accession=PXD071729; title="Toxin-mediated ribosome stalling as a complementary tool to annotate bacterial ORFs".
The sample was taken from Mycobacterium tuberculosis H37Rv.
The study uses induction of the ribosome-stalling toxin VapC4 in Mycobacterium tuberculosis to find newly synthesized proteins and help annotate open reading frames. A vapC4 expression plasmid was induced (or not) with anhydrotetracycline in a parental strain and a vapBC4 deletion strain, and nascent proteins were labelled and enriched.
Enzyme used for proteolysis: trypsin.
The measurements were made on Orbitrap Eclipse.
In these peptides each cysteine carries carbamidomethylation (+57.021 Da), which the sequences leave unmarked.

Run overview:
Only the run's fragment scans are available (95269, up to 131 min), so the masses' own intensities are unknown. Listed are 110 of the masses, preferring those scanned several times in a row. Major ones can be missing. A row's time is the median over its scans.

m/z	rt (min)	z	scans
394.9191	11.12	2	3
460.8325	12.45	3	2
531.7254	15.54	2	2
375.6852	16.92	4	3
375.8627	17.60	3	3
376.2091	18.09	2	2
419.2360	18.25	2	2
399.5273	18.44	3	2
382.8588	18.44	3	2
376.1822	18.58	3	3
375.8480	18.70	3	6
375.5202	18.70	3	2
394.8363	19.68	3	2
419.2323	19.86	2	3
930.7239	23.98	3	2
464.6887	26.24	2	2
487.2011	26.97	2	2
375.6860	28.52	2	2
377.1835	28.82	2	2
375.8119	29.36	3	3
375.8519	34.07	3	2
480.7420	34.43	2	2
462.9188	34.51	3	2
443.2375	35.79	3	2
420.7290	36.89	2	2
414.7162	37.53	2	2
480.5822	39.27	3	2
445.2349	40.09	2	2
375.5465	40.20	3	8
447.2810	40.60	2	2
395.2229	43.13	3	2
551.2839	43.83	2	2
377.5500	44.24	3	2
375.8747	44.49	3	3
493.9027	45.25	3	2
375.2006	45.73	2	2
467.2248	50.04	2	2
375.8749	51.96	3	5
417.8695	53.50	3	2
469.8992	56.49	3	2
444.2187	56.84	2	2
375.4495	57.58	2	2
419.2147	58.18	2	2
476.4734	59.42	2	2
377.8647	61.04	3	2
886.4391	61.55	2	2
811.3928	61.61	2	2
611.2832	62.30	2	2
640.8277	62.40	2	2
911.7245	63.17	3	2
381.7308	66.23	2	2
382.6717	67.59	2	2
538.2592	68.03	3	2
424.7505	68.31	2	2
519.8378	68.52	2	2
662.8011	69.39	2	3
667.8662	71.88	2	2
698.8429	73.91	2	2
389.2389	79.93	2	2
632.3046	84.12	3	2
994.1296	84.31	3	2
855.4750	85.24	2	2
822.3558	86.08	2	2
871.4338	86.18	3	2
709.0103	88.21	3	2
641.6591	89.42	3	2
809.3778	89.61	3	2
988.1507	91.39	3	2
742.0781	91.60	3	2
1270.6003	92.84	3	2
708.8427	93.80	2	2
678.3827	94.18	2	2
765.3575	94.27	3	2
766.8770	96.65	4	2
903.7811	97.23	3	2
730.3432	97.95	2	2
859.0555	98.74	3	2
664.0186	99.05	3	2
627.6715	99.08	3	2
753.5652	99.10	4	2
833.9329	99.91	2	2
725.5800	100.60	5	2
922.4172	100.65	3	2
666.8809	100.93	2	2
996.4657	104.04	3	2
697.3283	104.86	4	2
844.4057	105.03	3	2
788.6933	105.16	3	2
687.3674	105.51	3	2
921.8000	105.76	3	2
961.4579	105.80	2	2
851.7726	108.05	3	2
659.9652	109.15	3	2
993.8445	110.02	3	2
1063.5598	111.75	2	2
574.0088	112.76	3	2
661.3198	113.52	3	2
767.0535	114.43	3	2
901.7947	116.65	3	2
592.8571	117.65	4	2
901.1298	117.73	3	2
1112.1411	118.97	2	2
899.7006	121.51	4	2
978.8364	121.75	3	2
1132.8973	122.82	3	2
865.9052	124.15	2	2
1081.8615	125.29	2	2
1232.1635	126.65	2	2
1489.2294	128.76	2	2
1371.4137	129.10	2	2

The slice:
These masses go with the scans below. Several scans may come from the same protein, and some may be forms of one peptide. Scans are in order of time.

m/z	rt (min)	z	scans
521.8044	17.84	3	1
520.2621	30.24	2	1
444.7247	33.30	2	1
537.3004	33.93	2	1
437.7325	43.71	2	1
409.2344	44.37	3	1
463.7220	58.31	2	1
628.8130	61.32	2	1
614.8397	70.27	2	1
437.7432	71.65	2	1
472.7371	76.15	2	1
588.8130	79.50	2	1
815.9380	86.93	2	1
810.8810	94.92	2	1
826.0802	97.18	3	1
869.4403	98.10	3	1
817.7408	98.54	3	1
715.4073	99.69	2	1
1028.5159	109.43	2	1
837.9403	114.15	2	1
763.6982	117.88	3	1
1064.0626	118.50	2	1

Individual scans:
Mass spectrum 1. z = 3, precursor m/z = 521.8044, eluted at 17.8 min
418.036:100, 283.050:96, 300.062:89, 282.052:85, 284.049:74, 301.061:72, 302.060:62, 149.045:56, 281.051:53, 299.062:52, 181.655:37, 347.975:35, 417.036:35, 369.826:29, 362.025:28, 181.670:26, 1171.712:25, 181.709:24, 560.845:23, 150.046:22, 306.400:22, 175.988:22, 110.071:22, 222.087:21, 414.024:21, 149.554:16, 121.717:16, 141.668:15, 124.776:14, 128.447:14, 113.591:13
Candidate: none found

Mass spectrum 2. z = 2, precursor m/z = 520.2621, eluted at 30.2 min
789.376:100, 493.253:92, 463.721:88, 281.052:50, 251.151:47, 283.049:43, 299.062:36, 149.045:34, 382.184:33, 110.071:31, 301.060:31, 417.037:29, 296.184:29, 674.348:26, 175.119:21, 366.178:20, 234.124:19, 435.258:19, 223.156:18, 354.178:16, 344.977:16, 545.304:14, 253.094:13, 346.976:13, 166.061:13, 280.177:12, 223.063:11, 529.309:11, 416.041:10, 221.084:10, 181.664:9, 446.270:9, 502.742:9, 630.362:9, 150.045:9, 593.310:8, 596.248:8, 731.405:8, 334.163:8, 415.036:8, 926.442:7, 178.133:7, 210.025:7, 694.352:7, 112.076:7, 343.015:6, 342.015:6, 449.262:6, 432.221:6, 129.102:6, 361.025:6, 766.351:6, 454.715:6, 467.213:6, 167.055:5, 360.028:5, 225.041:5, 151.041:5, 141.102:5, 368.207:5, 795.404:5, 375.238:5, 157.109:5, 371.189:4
Candidate: LHDELQER
Conf.: 0.99
Interpreted peaks: 110.071 is Imm-H | 157.109 is y1-18 | 175.119 is y1 | 223.156 is a2 | 251.151 is b2 | 366.178 is b3 | 432.221 is y3 | 454.715 is y7-18^2 | 463.721 is y7^2 | 545.304 is y4 | 674.348 is y5 | 789.376 is y6 | 926.442 is y7
Probable second peptide in the scan: GSGHQEVATTM[Oxidation]ATVR [z=3] - 375.238 is y3 | 446.270 is y4 | 593.310 is y5 | 694.352 is y6 | 766.351 is b8 | 795.404 is y7

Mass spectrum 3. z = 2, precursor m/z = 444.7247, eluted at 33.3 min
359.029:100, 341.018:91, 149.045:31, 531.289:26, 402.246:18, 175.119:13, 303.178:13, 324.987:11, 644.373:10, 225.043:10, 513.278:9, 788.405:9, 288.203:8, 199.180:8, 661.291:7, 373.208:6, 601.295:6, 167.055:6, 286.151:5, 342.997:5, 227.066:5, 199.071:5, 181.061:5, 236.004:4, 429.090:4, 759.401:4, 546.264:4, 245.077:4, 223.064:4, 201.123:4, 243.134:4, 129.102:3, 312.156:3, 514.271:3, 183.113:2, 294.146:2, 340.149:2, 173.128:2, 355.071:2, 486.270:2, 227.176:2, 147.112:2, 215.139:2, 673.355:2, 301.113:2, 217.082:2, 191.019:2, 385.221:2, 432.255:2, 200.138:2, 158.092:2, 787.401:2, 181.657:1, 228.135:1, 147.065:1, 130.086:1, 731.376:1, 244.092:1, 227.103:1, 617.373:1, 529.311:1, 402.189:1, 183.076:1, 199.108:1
Candidate: EDIEVQR
Conf.: 0.99
Interpreted peaks: 158.092 is y1-17 | 175.119 is y1 | 217.082 is a2 | 227.066 is b2-18 | 245.077 is b2 | 286.151 is y2-17 | 303.178 is y2 | 340.149 is b3-18 | 385.221 is y3-17 | 402.246 is y3 | 513.278 is y4-18 | 531.289 is y4 | 644.373 is y5 | 759.401 is y6

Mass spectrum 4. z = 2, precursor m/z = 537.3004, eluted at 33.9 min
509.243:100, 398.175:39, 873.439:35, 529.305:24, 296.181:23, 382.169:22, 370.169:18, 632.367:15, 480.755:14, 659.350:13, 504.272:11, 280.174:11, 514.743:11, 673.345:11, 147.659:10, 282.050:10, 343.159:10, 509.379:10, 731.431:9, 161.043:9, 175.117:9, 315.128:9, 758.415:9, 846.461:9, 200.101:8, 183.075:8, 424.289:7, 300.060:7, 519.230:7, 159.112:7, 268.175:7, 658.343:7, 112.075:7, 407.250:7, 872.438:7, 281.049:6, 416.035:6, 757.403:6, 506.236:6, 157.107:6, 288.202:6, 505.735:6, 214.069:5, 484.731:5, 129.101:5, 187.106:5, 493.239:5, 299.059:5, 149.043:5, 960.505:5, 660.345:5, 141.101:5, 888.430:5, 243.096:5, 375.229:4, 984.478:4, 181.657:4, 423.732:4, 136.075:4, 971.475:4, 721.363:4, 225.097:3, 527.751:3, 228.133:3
Candidate: LNDVKEISR
Conf.: 0.90
Interpreted peaks: 157.107 is y1-18 | 175.117 is y1 | 228.133 is b2 | 343.159 is b3 | 375.229 is y3 | 423.732 is y7^2 | 480.755 is y8^2 | 504.272 is y4 | 632.367 is y5 | 731.431 is y6 | 846.461 is y7 | 960.505 is y8
Probable second peptide in the scan: AQDVEPSAVR [z=2] - 200.101 is b2 | 315.128 is b3 | 529.305 is y5 | 658.343 is y6 | 872.438 is y8

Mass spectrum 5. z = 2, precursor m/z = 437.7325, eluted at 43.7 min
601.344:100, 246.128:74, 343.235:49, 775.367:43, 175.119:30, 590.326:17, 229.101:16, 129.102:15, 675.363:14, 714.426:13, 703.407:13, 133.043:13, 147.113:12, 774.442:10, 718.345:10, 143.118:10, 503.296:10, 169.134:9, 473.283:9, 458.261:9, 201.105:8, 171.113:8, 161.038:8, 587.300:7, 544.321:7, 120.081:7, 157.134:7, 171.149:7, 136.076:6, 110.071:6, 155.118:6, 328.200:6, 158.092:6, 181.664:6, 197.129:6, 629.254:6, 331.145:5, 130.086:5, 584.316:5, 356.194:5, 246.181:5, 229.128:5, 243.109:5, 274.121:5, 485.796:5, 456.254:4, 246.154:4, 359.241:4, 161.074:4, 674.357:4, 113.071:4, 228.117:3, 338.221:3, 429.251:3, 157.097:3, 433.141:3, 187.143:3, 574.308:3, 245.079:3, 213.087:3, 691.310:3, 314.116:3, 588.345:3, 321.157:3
Candidate: CLGANLAR
Conf.: 0.50
Close rivals: CIGANLAR [0.50]
Interpreted peaks (top candidate): 133.043 is a1 | 143.118 is internal LG-28 | 158.092 is y1-17 | 171.113 is internal LG | 175.119 is y1 | 229.128 is y2-17 | 243.109 is internal GAN | 246.128 is a2 | 246.154 is y2 | 274.121 is b2 | 331.145 is b3 | 356.194 is internal LGAN | 359.241 is y3 | 456.254 is y4-17 | 473.283 is y4 | 544.321 is y5 | 584.316 is y6-17 | 601.344 is y6 | 714.426 is y7

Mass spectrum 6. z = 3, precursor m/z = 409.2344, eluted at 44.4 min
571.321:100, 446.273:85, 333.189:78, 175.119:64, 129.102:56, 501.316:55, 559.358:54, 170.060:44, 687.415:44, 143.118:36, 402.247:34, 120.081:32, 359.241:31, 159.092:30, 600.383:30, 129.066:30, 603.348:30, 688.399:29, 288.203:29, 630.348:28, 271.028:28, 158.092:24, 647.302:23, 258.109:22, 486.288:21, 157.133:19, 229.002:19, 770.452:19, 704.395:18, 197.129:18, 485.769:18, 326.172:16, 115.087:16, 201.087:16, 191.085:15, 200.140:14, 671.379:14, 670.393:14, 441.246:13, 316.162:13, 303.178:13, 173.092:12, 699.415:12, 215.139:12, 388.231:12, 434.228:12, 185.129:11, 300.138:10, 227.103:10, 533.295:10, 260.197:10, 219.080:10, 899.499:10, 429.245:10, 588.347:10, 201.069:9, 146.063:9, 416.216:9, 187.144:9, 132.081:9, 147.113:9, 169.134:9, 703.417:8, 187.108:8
Candidate: AALAEAKPDIAR
Conf.: 0.99
Interpreted peaks: 115.087 is a2 | 158.092 is y1-17 | 175.119 is y1 | 326.172 is internal PDI | 359.241 is y3 | 434.228 is b9^2 | 441.246 is y8-18^2 | 485.769 is y9^2 | 571.321 is y5 | 699.415 is y6 | 770.452 is y7 | 899.499 is y8

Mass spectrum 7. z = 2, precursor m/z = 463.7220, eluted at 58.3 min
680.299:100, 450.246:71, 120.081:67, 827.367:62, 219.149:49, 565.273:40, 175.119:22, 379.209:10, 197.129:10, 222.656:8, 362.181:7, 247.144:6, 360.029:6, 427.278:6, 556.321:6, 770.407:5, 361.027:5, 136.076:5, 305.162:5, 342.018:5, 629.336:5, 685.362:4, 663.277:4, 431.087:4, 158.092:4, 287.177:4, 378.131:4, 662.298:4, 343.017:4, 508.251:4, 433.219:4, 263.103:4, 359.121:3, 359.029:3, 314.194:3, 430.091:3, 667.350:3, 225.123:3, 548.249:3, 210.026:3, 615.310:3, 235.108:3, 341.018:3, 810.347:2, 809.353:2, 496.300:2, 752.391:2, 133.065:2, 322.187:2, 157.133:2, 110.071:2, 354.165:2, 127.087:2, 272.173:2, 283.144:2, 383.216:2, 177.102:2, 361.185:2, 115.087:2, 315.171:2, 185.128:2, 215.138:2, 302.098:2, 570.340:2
Candidate: VFDDAGFR
Conf.: 0.99
Interpreted peaks: 120.081 is Imm-F | 158.092 is y1-17 | 175.119 is y1 | 219.149 is a2 | 235.108 is internal FD-28 | 247.144 is b2 | 263.103 is internal FD | 302.098 is internal DDA | 305.162 is y2-17 | 322.187 is y2 | 359.121 is internal DDAG | 362.181 is y3-17 | 378.131 is internal FDD | 379.209 is y3 | 433.219 is y4-17 | 450.246 is y4 | 548.249 is y5-17 | 565.273 is y5 | 663.277 is y6-17 | 680.299 is y6 | 809.353 is y7-18 | 810.347 is y7-17 | 827.367 is y7

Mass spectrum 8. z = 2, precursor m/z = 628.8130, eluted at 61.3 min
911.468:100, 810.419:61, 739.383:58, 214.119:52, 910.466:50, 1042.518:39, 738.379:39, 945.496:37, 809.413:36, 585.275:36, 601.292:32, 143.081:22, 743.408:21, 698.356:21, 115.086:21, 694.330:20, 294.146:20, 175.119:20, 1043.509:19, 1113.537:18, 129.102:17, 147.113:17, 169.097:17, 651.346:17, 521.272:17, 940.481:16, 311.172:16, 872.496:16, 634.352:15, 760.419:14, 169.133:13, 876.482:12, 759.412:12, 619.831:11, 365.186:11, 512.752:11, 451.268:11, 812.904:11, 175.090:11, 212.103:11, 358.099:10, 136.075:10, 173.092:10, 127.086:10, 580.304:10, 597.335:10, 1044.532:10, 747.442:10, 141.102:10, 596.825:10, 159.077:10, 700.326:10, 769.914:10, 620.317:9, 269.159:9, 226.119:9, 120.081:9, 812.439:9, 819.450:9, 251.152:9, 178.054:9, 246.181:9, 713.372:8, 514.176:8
Candidate: ASSAELIGYAM[Oxidation]K
Conf.: 0.90
Interpreted peaks: 129.102 is y1-18 | 136.075 is Imm-Y | 147.113 is y1 | 159.077 is b2 | 294.146 is y2 | 365.186 is y3 | 521.272 is y5-64 | 585.275 is y5 | 634.352 is y6-64 | 698.356 is y6 | 747.442 is y7-64 | 876.482 is y8-64 | 940.481 is y8
Probable second peptide in the scan: AAAMTASAEYLR [z=2] - 143.081 is b2 | 175.119 is y1 | 214.119 is b3 | 451.268 is y3 | 651.346 is y5 | 738.379 is y6 | 809.413 is y7 | 910.466 is y8

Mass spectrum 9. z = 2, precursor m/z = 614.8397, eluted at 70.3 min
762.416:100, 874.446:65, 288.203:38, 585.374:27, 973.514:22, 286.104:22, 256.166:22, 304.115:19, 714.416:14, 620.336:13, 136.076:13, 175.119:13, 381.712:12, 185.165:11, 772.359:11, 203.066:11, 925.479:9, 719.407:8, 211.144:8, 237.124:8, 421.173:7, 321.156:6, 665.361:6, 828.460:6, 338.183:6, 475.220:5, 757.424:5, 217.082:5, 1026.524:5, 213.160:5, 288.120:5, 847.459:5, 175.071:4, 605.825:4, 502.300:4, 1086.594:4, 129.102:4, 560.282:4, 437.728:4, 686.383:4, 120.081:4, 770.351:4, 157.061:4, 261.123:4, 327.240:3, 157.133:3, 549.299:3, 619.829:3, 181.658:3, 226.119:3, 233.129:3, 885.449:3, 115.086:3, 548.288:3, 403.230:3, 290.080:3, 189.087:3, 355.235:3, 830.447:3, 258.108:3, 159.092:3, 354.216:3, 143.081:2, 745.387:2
Candidate: AALVCEPVTIR
Conf.: 0.99
Interpreted peaks: 115.086 is a2 | 143.081 is b2 | 175.119 is y1 | 256.166 is b3 | 288.203 is y2 | 327.240 is a4 | 355.235 is b4 | 437.728 is y7^2 | 585.374 is y5 | 714.416 is y6 | 874.446 is y7 | 973.514 is y8 | 1086.594 is y9
Probable second peptide in the scan: SDTYPYVDIR [z=2] - 203.066 is b2 | 304.115 is b3 | 403.230 is y3 | 502.300 is y4 | 665.361 is y5 | 762.416 is y6 | 925.479 is y7 | 1026.524 is y8

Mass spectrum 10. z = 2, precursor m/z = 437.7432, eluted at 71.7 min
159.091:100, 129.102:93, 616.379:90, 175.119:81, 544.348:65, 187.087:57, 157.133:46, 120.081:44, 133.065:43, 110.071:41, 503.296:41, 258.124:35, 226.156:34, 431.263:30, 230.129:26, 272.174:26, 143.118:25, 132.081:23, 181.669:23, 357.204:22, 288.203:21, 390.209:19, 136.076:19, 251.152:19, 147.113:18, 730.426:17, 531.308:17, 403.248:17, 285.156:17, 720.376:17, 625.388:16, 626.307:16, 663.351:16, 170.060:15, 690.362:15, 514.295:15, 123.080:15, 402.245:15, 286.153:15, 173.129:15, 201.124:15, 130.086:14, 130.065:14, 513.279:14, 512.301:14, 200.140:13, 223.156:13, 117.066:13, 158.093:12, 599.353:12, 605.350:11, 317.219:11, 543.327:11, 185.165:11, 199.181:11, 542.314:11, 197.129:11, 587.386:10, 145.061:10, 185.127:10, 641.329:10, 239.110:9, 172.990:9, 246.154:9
Candidate: SGWLNGIK
Conf.: 0.98
Interpreted peaks: 117.066 is a2 | 129.102 is y1-18 | 130.086 is y1-17 | 145.061 is b2 | 147.113 is y1 | 159.091 is Imm-W | 317.219 is y3 | 357.204 is y6-17^2 | 431.263 is y4 | 544.348 is y5 | 730.426 is y6

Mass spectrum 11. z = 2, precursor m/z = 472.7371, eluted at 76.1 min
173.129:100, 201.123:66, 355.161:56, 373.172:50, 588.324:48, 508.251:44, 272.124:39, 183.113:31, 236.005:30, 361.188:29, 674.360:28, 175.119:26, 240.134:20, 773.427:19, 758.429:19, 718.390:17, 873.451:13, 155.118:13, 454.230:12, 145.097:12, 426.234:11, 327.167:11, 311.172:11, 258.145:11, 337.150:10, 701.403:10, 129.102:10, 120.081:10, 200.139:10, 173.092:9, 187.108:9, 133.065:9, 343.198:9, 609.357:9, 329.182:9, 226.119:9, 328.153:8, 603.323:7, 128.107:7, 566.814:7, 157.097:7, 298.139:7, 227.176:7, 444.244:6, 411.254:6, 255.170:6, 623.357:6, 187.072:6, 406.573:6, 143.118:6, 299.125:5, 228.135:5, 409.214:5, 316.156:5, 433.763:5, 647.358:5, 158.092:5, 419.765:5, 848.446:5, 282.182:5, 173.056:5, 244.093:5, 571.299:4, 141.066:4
Candidate: no peptide assigned

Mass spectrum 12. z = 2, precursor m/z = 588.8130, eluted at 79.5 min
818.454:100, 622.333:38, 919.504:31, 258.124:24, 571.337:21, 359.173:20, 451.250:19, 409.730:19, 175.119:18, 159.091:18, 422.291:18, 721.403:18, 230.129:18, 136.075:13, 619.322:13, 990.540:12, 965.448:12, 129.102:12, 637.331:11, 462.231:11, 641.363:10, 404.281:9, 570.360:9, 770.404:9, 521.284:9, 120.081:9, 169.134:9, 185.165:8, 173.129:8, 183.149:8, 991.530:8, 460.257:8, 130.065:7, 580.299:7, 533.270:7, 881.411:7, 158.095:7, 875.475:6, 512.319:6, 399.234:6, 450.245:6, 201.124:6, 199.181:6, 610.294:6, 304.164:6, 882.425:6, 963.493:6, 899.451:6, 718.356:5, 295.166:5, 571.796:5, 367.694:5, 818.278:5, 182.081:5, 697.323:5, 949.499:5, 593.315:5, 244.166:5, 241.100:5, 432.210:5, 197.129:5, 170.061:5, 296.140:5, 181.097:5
Candidate: WATPVTAFQR
Conf.: 0.99
Interpreted peaks: 120.081 is Imm-F | 158.095 is y1-17 | 159.091 is Imm-W | 169.134 is internal PV-28 | 173.129 is internal VT-28 | 175.119 is y1 | 197.129 is internal PV | 201.124 is internal VT | 230.129 is a2 | 258.124 is b2 | 359.173 is b3 | 409.730 is y7^2 | 450.245 is y3 | 451.250 is y8-18^2 | 460.257 is y8^2 | 521.284 is y4 | 580.299 is parent-17^2 | 622.333 is y5 | 721.403 is y6 | 818.454 is y7 | 919.504 is y8 | 990.540 is y9
Probable second peptide in the scan: RLEIEEM[Oxidation]ALSKEEDEASAER [z=4] - 304.164 is y2 | 399.234 is b3 | 462.231 is y4 | 512.319 is b4 | 533.270 is y5 | 641.363 is b5 | 770.404 is b6

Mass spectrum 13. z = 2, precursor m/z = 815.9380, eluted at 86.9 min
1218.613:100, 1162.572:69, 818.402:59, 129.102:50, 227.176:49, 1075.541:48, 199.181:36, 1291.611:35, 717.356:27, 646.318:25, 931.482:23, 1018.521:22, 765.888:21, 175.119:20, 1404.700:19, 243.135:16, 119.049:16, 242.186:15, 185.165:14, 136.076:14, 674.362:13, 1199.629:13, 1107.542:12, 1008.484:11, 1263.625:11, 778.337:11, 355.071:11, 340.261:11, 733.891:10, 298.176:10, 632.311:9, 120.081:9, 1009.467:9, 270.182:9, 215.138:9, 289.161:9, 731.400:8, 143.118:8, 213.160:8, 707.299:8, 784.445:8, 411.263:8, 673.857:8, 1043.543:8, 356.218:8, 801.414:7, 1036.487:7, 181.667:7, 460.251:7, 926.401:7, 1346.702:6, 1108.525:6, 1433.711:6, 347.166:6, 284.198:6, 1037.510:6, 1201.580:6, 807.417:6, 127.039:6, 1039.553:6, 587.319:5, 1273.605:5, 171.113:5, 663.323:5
Candidate: LLLESGSITAGEIGDR
Conf.: 0.99
Interpreted peaks: 143.118 is internal IG-28 | 171.113 is internal IG | 175.119 is y1 | 199.181 is a2 | 215.138 is internal IT | 227.176 is b2 | 243.135 is internal LE | 340.261 is b3 | 347.166 is y3 | 356.218 is internal LLE | 460.251 is y4 | 646.318 is y6 | 717.356 is y7 | 807.417 is parent-17^2 | 818.402 is y8 | 931.482 is y9 | 1018.521 is y10 | 1075.541 is y11 | 1162.572 is y12 | 1273.605 is y13-18 | 1291.611 is y13 | 1404.700 is y14

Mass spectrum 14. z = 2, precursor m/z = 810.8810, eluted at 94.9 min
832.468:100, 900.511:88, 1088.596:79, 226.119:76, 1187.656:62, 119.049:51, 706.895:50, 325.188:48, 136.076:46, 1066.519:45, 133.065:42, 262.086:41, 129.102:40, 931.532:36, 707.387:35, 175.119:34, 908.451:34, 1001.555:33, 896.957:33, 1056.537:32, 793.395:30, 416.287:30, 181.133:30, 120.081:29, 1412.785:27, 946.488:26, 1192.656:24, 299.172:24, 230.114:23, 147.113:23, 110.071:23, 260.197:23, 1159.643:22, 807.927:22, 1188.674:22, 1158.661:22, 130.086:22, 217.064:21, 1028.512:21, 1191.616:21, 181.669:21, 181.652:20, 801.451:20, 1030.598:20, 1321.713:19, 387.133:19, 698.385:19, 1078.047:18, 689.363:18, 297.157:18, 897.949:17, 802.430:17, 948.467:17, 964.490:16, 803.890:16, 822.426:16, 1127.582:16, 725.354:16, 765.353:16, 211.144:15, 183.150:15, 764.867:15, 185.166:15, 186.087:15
Candidate: not identified

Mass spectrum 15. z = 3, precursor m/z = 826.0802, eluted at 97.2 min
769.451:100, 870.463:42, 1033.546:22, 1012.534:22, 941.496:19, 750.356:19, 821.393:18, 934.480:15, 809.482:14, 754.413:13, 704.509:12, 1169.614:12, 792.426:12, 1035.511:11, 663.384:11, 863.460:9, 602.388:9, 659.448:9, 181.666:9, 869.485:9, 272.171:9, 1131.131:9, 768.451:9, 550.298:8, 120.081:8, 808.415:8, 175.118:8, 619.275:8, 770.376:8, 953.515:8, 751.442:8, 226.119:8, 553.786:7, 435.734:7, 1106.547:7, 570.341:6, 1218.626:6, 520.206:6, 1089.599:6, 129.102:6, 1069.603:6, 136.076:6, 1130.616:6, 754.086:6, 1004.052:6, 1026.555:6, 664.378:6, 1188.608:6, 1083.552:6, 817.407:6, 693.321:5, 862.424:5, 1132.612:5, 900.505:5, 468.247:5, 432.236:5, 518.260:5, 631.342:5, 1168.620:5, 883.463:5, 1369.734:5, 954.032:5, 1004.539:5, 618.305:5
Candidate: HLDALIEAGDAEASAAAPWQQVGR
Conf.: 0.99
Interpreted peaks: 175.118 is y1 | 432.236 is b8^2 | 435.734 is y7^2 | 518.260 is b10^2 | 550.298 is b5 | 618.305 is b12^2 | 663.384 is b6 | 792.426 is b7 | 863.460 is b8 | 870.463 is y7 | 941.496 is y8 | 1012.534 is y9 | 1035.511 is b10 | 1106.547 is b11

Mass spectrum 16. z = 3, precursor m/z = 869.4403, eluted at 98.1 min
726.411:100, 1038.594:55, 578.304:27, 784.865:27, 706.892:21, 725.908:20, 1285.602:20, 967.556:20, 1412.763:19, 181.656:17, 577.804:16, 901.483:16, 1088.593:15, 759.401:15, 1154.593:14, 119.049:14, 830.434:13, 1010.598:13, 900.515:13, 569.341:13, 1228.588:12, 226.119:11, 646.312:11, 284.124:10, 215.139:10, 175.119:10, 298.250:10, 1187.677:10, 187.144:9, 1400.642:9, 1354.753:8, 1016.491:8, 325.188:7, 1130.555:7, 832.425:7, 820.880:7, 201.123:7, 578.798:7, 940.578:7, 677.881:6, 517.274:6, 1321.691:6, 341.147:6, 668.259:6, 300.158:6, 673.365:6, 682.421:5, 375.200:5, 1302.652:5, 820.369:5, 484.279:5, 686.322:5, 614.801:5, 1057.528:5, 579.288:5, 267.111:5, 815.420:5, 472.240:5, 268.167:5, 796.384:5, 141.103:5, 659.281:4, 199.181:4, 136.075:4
Candidate: RIDAILADVAPADGPDDAALEAAAER
Conf.: 0.99
Interpreted peaks: 175.119 is y1 | 268.167 is internal VAP | 284.124 is internal PAD | 300.158 is internal IDA | 341.147 is internal PADG | 375.200 is y3 | 484.279 is b9^2 | 517.274 is y5 | 569.341 is b5 | 614.801 is y12^2 | 646.312 is y6 | 682.421 is b6 | 759.401 is y7 | 784.865 is y16^2 | 820.369 is y17^2 | 830.434 is y8 | 901.483 is y9 | 967.556 is b9 | 1010.598 is a10 | 1016.491 is y10 | 1038.594 is b10 | 1228.588 is y12 | 1285.602 is y13 | 1321.691 is b13 | 1400.642 is y14

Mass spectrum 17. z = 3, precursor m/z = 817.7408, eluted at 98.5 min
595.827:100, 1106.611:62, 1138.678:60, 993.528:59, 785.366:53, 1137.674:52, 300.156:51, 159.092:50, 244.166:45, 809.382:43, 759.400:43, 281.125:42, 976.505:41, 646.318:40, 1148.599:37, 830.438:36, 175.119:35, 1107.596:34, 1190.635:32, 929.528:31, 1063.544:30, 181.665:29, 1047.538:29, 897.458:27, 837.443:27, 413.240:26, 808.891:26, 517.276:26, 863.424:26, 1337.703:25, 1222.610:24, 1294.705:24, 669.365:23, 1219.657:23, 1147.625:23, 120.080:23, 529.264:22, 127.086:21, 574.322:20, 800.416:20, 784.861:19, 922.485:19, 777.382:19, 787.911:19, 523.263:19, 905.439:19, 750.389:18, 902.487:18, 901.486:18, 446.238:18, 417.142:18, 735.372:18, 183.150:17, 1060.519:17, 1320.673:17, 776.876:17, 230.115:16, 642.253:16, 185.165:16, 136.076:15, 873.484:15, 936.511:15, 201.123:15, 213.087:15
Candidate: IDAILADVAPADGPDDAALEAAAER picked at isotope +1
Conf.: 0.90
Interpreted peaks: 175.119 is y1 | 201.123 is a2 | 300.156 is b3 | 413.240 is b4 | 446.238 is y4 | 517.276 is y5 | 646.318 is y6 | 759.400 is y7 | 784.861 is y16^2 | 785.366 is y16^2 isotope | 830.438 is y8 | 901.486 is y9 | 902.487 is y9 isotope | 1222.610 is b13

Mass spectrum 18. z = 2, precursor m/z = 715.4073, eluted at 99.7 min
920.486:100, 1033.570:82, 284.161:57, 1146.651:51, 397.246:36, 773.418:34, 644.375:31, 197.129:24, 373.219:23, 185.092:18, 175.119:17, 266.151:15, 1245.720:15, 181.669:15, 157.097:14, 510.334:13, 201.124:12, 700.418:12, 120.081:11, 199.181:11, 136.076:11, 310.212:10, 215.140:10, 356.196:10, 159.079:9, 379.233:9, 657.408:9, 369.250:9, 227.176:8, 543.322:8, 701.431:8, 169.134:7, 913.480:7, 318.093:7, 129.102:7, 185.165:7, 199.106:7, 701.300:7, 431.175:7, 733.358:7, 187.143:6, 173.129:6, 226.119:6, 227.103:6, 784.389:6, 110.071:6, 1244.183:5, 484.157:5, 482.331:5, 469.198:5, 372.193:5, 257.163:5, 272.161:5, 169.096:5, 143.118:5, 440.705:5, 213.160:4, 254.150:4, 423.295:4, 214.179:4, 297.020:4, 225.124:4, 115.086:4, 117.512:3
Candidate: SPVLLFETGIPTR
Conf.: 0.99
Interpreted peaks: 120.081 is Imm-F | 157.097 is a2 | 169.134 is internal PV-28 | 175.119 is y1 | 185.092 is b2 | 185.165 is internal VL-28 | 197.129 is internal PV | 199.106 is internal PT | 199.181 is internal LL-28 | 213.160 is internal VL | 227.176 is internal LL | 254.150 is internal TGI-18 | 266.151 is b3-18 | 272.161 is internal TGI | 284.161 is b3 | 310.212 is internal PVL | 356.196 is y3-17 | 369.250 is a4 | 373.219 is y3 | 379.233 is b4-18 | 397.246 is b4 | 423.295 is internal PVLL | 482.331 is a5 | 510.334 is b5 | 543.322 is y5 | 644.375 is y6 | 773.418 is y7 | 920.486 is y8 | 1033.570 is y9 | 1146.651 is y10 | 1245.720 is y11

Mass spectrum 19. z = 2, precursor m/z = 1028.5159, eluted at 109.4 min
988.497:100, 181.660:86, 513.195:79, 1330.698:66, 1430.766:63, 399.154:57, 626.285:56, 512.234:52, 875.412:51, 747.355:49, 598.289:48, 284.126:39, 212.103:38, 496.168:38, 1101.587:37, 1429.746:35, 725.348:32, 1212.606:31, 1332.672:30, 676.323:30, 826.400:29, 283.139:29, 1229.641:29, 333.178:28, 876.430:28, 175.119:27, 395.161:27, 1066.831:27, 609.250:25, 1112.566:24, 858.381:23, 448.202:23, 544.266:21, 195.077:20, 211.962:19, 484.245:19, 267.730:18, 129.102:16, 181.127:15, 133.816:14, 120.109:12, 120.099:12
Candidate: NPADDIVTQLIQADIDGEK picked at isotope +1
Conf.: 0.99
Interpreted peaks: 129.102 is y1-18 | 195.077 is b2-17 | 212.103 is b2 | 283.139 is b3 | 284.126 is internal PAD | 333.178 is y3 | 399.154 is internal PADD | 448.202 is y4 | 496.168 is b5-17 | 512.234 is internal PADDI | 513.195 is b5 | 544.266 is y5-17 | 598.289 is a6 | 609.250 is b6-17 | 626.285 is b6 | 676.323 is y6 | 725.348 is b7 | 747.355 is y7 | 826.400 is b8 | 858.381 is y8-17 | 875.412 is y8 | 988.497 is y9 | 1101.587 is y10 | 1212.606 is y11-17 | 1229.641 is y11 | 1330.698 is y12 | 1429.746 is y13

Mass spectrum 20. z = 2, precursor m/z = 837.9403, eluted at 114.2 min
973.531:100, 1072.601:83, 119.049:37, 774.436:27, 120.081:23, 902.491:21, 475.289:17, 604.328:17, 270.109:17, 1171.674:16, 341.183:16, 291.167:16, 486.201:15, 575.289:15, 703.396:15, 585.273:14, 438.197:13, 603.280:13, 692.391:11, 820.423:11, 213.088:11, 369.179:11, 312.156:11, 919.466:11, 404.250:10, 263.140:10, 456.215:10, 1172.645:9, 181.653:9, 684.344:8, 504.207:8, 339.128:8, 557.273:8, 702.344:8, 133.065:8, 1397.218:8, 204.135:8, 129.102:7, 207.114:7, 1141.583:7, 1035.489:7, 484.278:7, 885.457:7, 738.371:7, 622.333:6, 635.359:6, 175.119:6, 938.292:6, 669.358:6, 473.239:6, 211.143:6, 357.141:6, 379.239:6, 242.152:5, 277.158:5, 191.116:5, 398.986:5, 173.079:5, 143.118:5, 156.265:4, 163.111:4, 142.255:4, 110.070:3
Candidate: FSGPDVVAQAVEALSGK
Conf.: 0.99
Interpreted peaks: 120.081 is Imm-F | 129.102 is y1-18 | 204.135 is y2 | 207.114 is a2 | 213.088 is internal PD | 270.109 is internal GPD | 291.167 is y3 | 312.156 is internal PDV | 357.141 is internal SGPD | 369.179 is internal GPDV | 404.250 is y4 | 475.289 is y5 | 486.201 is b5-18 | 504.207 is b5 | 585.273 is b6-18 | 603.280 is b6 | 604.328 is y6 | 684.344 is b7-18 | 692.391 is y14^2 | 702.344 is b7 | 703.396 is y7 | 774.436 is y8 | 885.457 is y9-17 | 902.491 is y9 | 973.531 is y10 | 1072.601 is y11 | 1171.674 is y12

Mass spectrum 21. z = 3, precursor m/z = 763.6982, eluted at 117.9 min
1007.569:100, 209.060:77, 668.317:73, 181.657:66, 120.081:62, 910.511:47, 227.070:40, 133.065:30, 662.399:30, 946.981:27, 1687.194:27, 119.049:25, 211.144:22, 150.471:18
Candidate: SANFDEEVFQDPFTFNILR
Conf.: 0.60
Interpreted peaks: 120.081 is Imm-F | 662.399 is y5 | 910.511 is y7 | 1007.569 is y8

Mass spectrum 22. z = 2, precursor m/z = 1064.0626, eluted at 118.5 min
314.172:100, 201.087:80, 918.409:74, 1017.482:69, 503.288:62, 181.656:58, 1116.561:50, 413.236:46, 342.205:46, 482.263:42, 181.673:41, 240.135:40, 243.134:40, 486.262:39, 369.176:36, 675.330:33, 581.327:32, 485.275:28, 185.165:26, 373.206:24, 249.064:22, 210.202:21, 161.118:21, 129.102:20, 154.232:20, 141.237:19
Candidate: AEIVASVLEVVVNEGDQIDK
Conf.: 0.90
Interpreted peaks: 129.102 is y1-18 | 201.087 is b2 | 243.134 is internal EI | 314.172 is b3 | 342.205 is internal EIV | 413.236 is b4 | 485.275 is y4-18 | 486.262 is y4-17 | 503.288 is y4 | 675.330 is y6 | 918.409 is y8 | 1017.482 is y9 | 1116.561 is y10

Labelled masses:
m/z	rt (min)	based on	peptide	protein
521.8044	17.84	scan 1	unknown	-
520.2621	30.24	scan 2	LHDELQER	cyp125
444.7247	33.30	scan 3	EDIEVQR	cyp125
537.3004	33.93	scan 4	LNDVKEISR	cyp125
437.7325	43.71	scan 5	CLGANLAR (I or L uncertain)	cyp125 (or a close relative)
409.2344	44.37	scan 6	AALAEAKPDIAR	nusB
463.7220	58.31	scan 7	VFDDAGFR	tesB2
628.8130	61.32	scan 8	ASSAELIGYAM[Oxidation]K	cyp125
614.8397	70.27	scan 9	AALVCEPVTIR	Rv1514c
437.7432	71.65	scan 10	SGWLNGIK	cyp125
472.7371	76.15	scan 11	unknown	-
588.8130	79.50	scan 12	WATPVTAFQR	cyp125
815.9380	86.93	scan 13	LLLESGSITAGEIGDR	Probable transcriptional regulatory protein (O53151)
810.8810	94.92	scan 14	unknown	-
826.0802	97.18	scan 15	HLDALIEAGDAEASAAAPWQQVGR	Probable transcriptional regulatory protein (O53151)
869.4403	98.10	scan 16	RIDAILADVAPADGPDDAALEAAAER	Probable transcriptional regulatory protein (O53151)
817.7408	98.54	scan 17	IDAILADVAPADGPDDAALEAAAER picked at isotope +1	Probable transcriptional regulatory protein (O53151)
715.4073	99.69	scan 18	SPVLLFETGIPTR	Conserved protein (O53404)
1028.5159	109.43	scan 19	NPADDIVTQLIQADIDGEK picked at isotope +1	cyp125
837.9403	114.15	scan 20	FSGPDVVAQAVEALSGK	Rv1514c
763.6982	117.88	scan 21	SANFDEEVFQDPFTFNILR (uncertain)	cyp125, if the peptide is right
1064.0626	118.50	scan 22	AEIVASVLEVVVNEGDQIDK	Rv3221c

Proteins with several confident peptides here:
- Scans 2, 3, 4, 5, 8, 10, 12 and 19: 8 peptides of Steroid C26-monooxygenase (cyp125, P9WPP1). These scans cover residues 76-84, 107-113, 143-150, 215-226, 234-252, 309-318, 377-384 and 412-419 of its 433 residues. 1 of the peptides could also come from a close relative. Scan 21 may belong here too.
- Scans 9 and 20: 2 peptides of Uncharacterized glycosyltransferase Rv1514c (Rv1514c, P9WMX9). These scans cover residues 96-112 and 184-194 of its 262 residues.
- Scans 13, 15, 16 and 17: 4 peptides of Probable transcriptional regulatory protein (Rv1460, O53151). These scans cover residues 50-65, 76-99 and 147-172 of its 268 residues.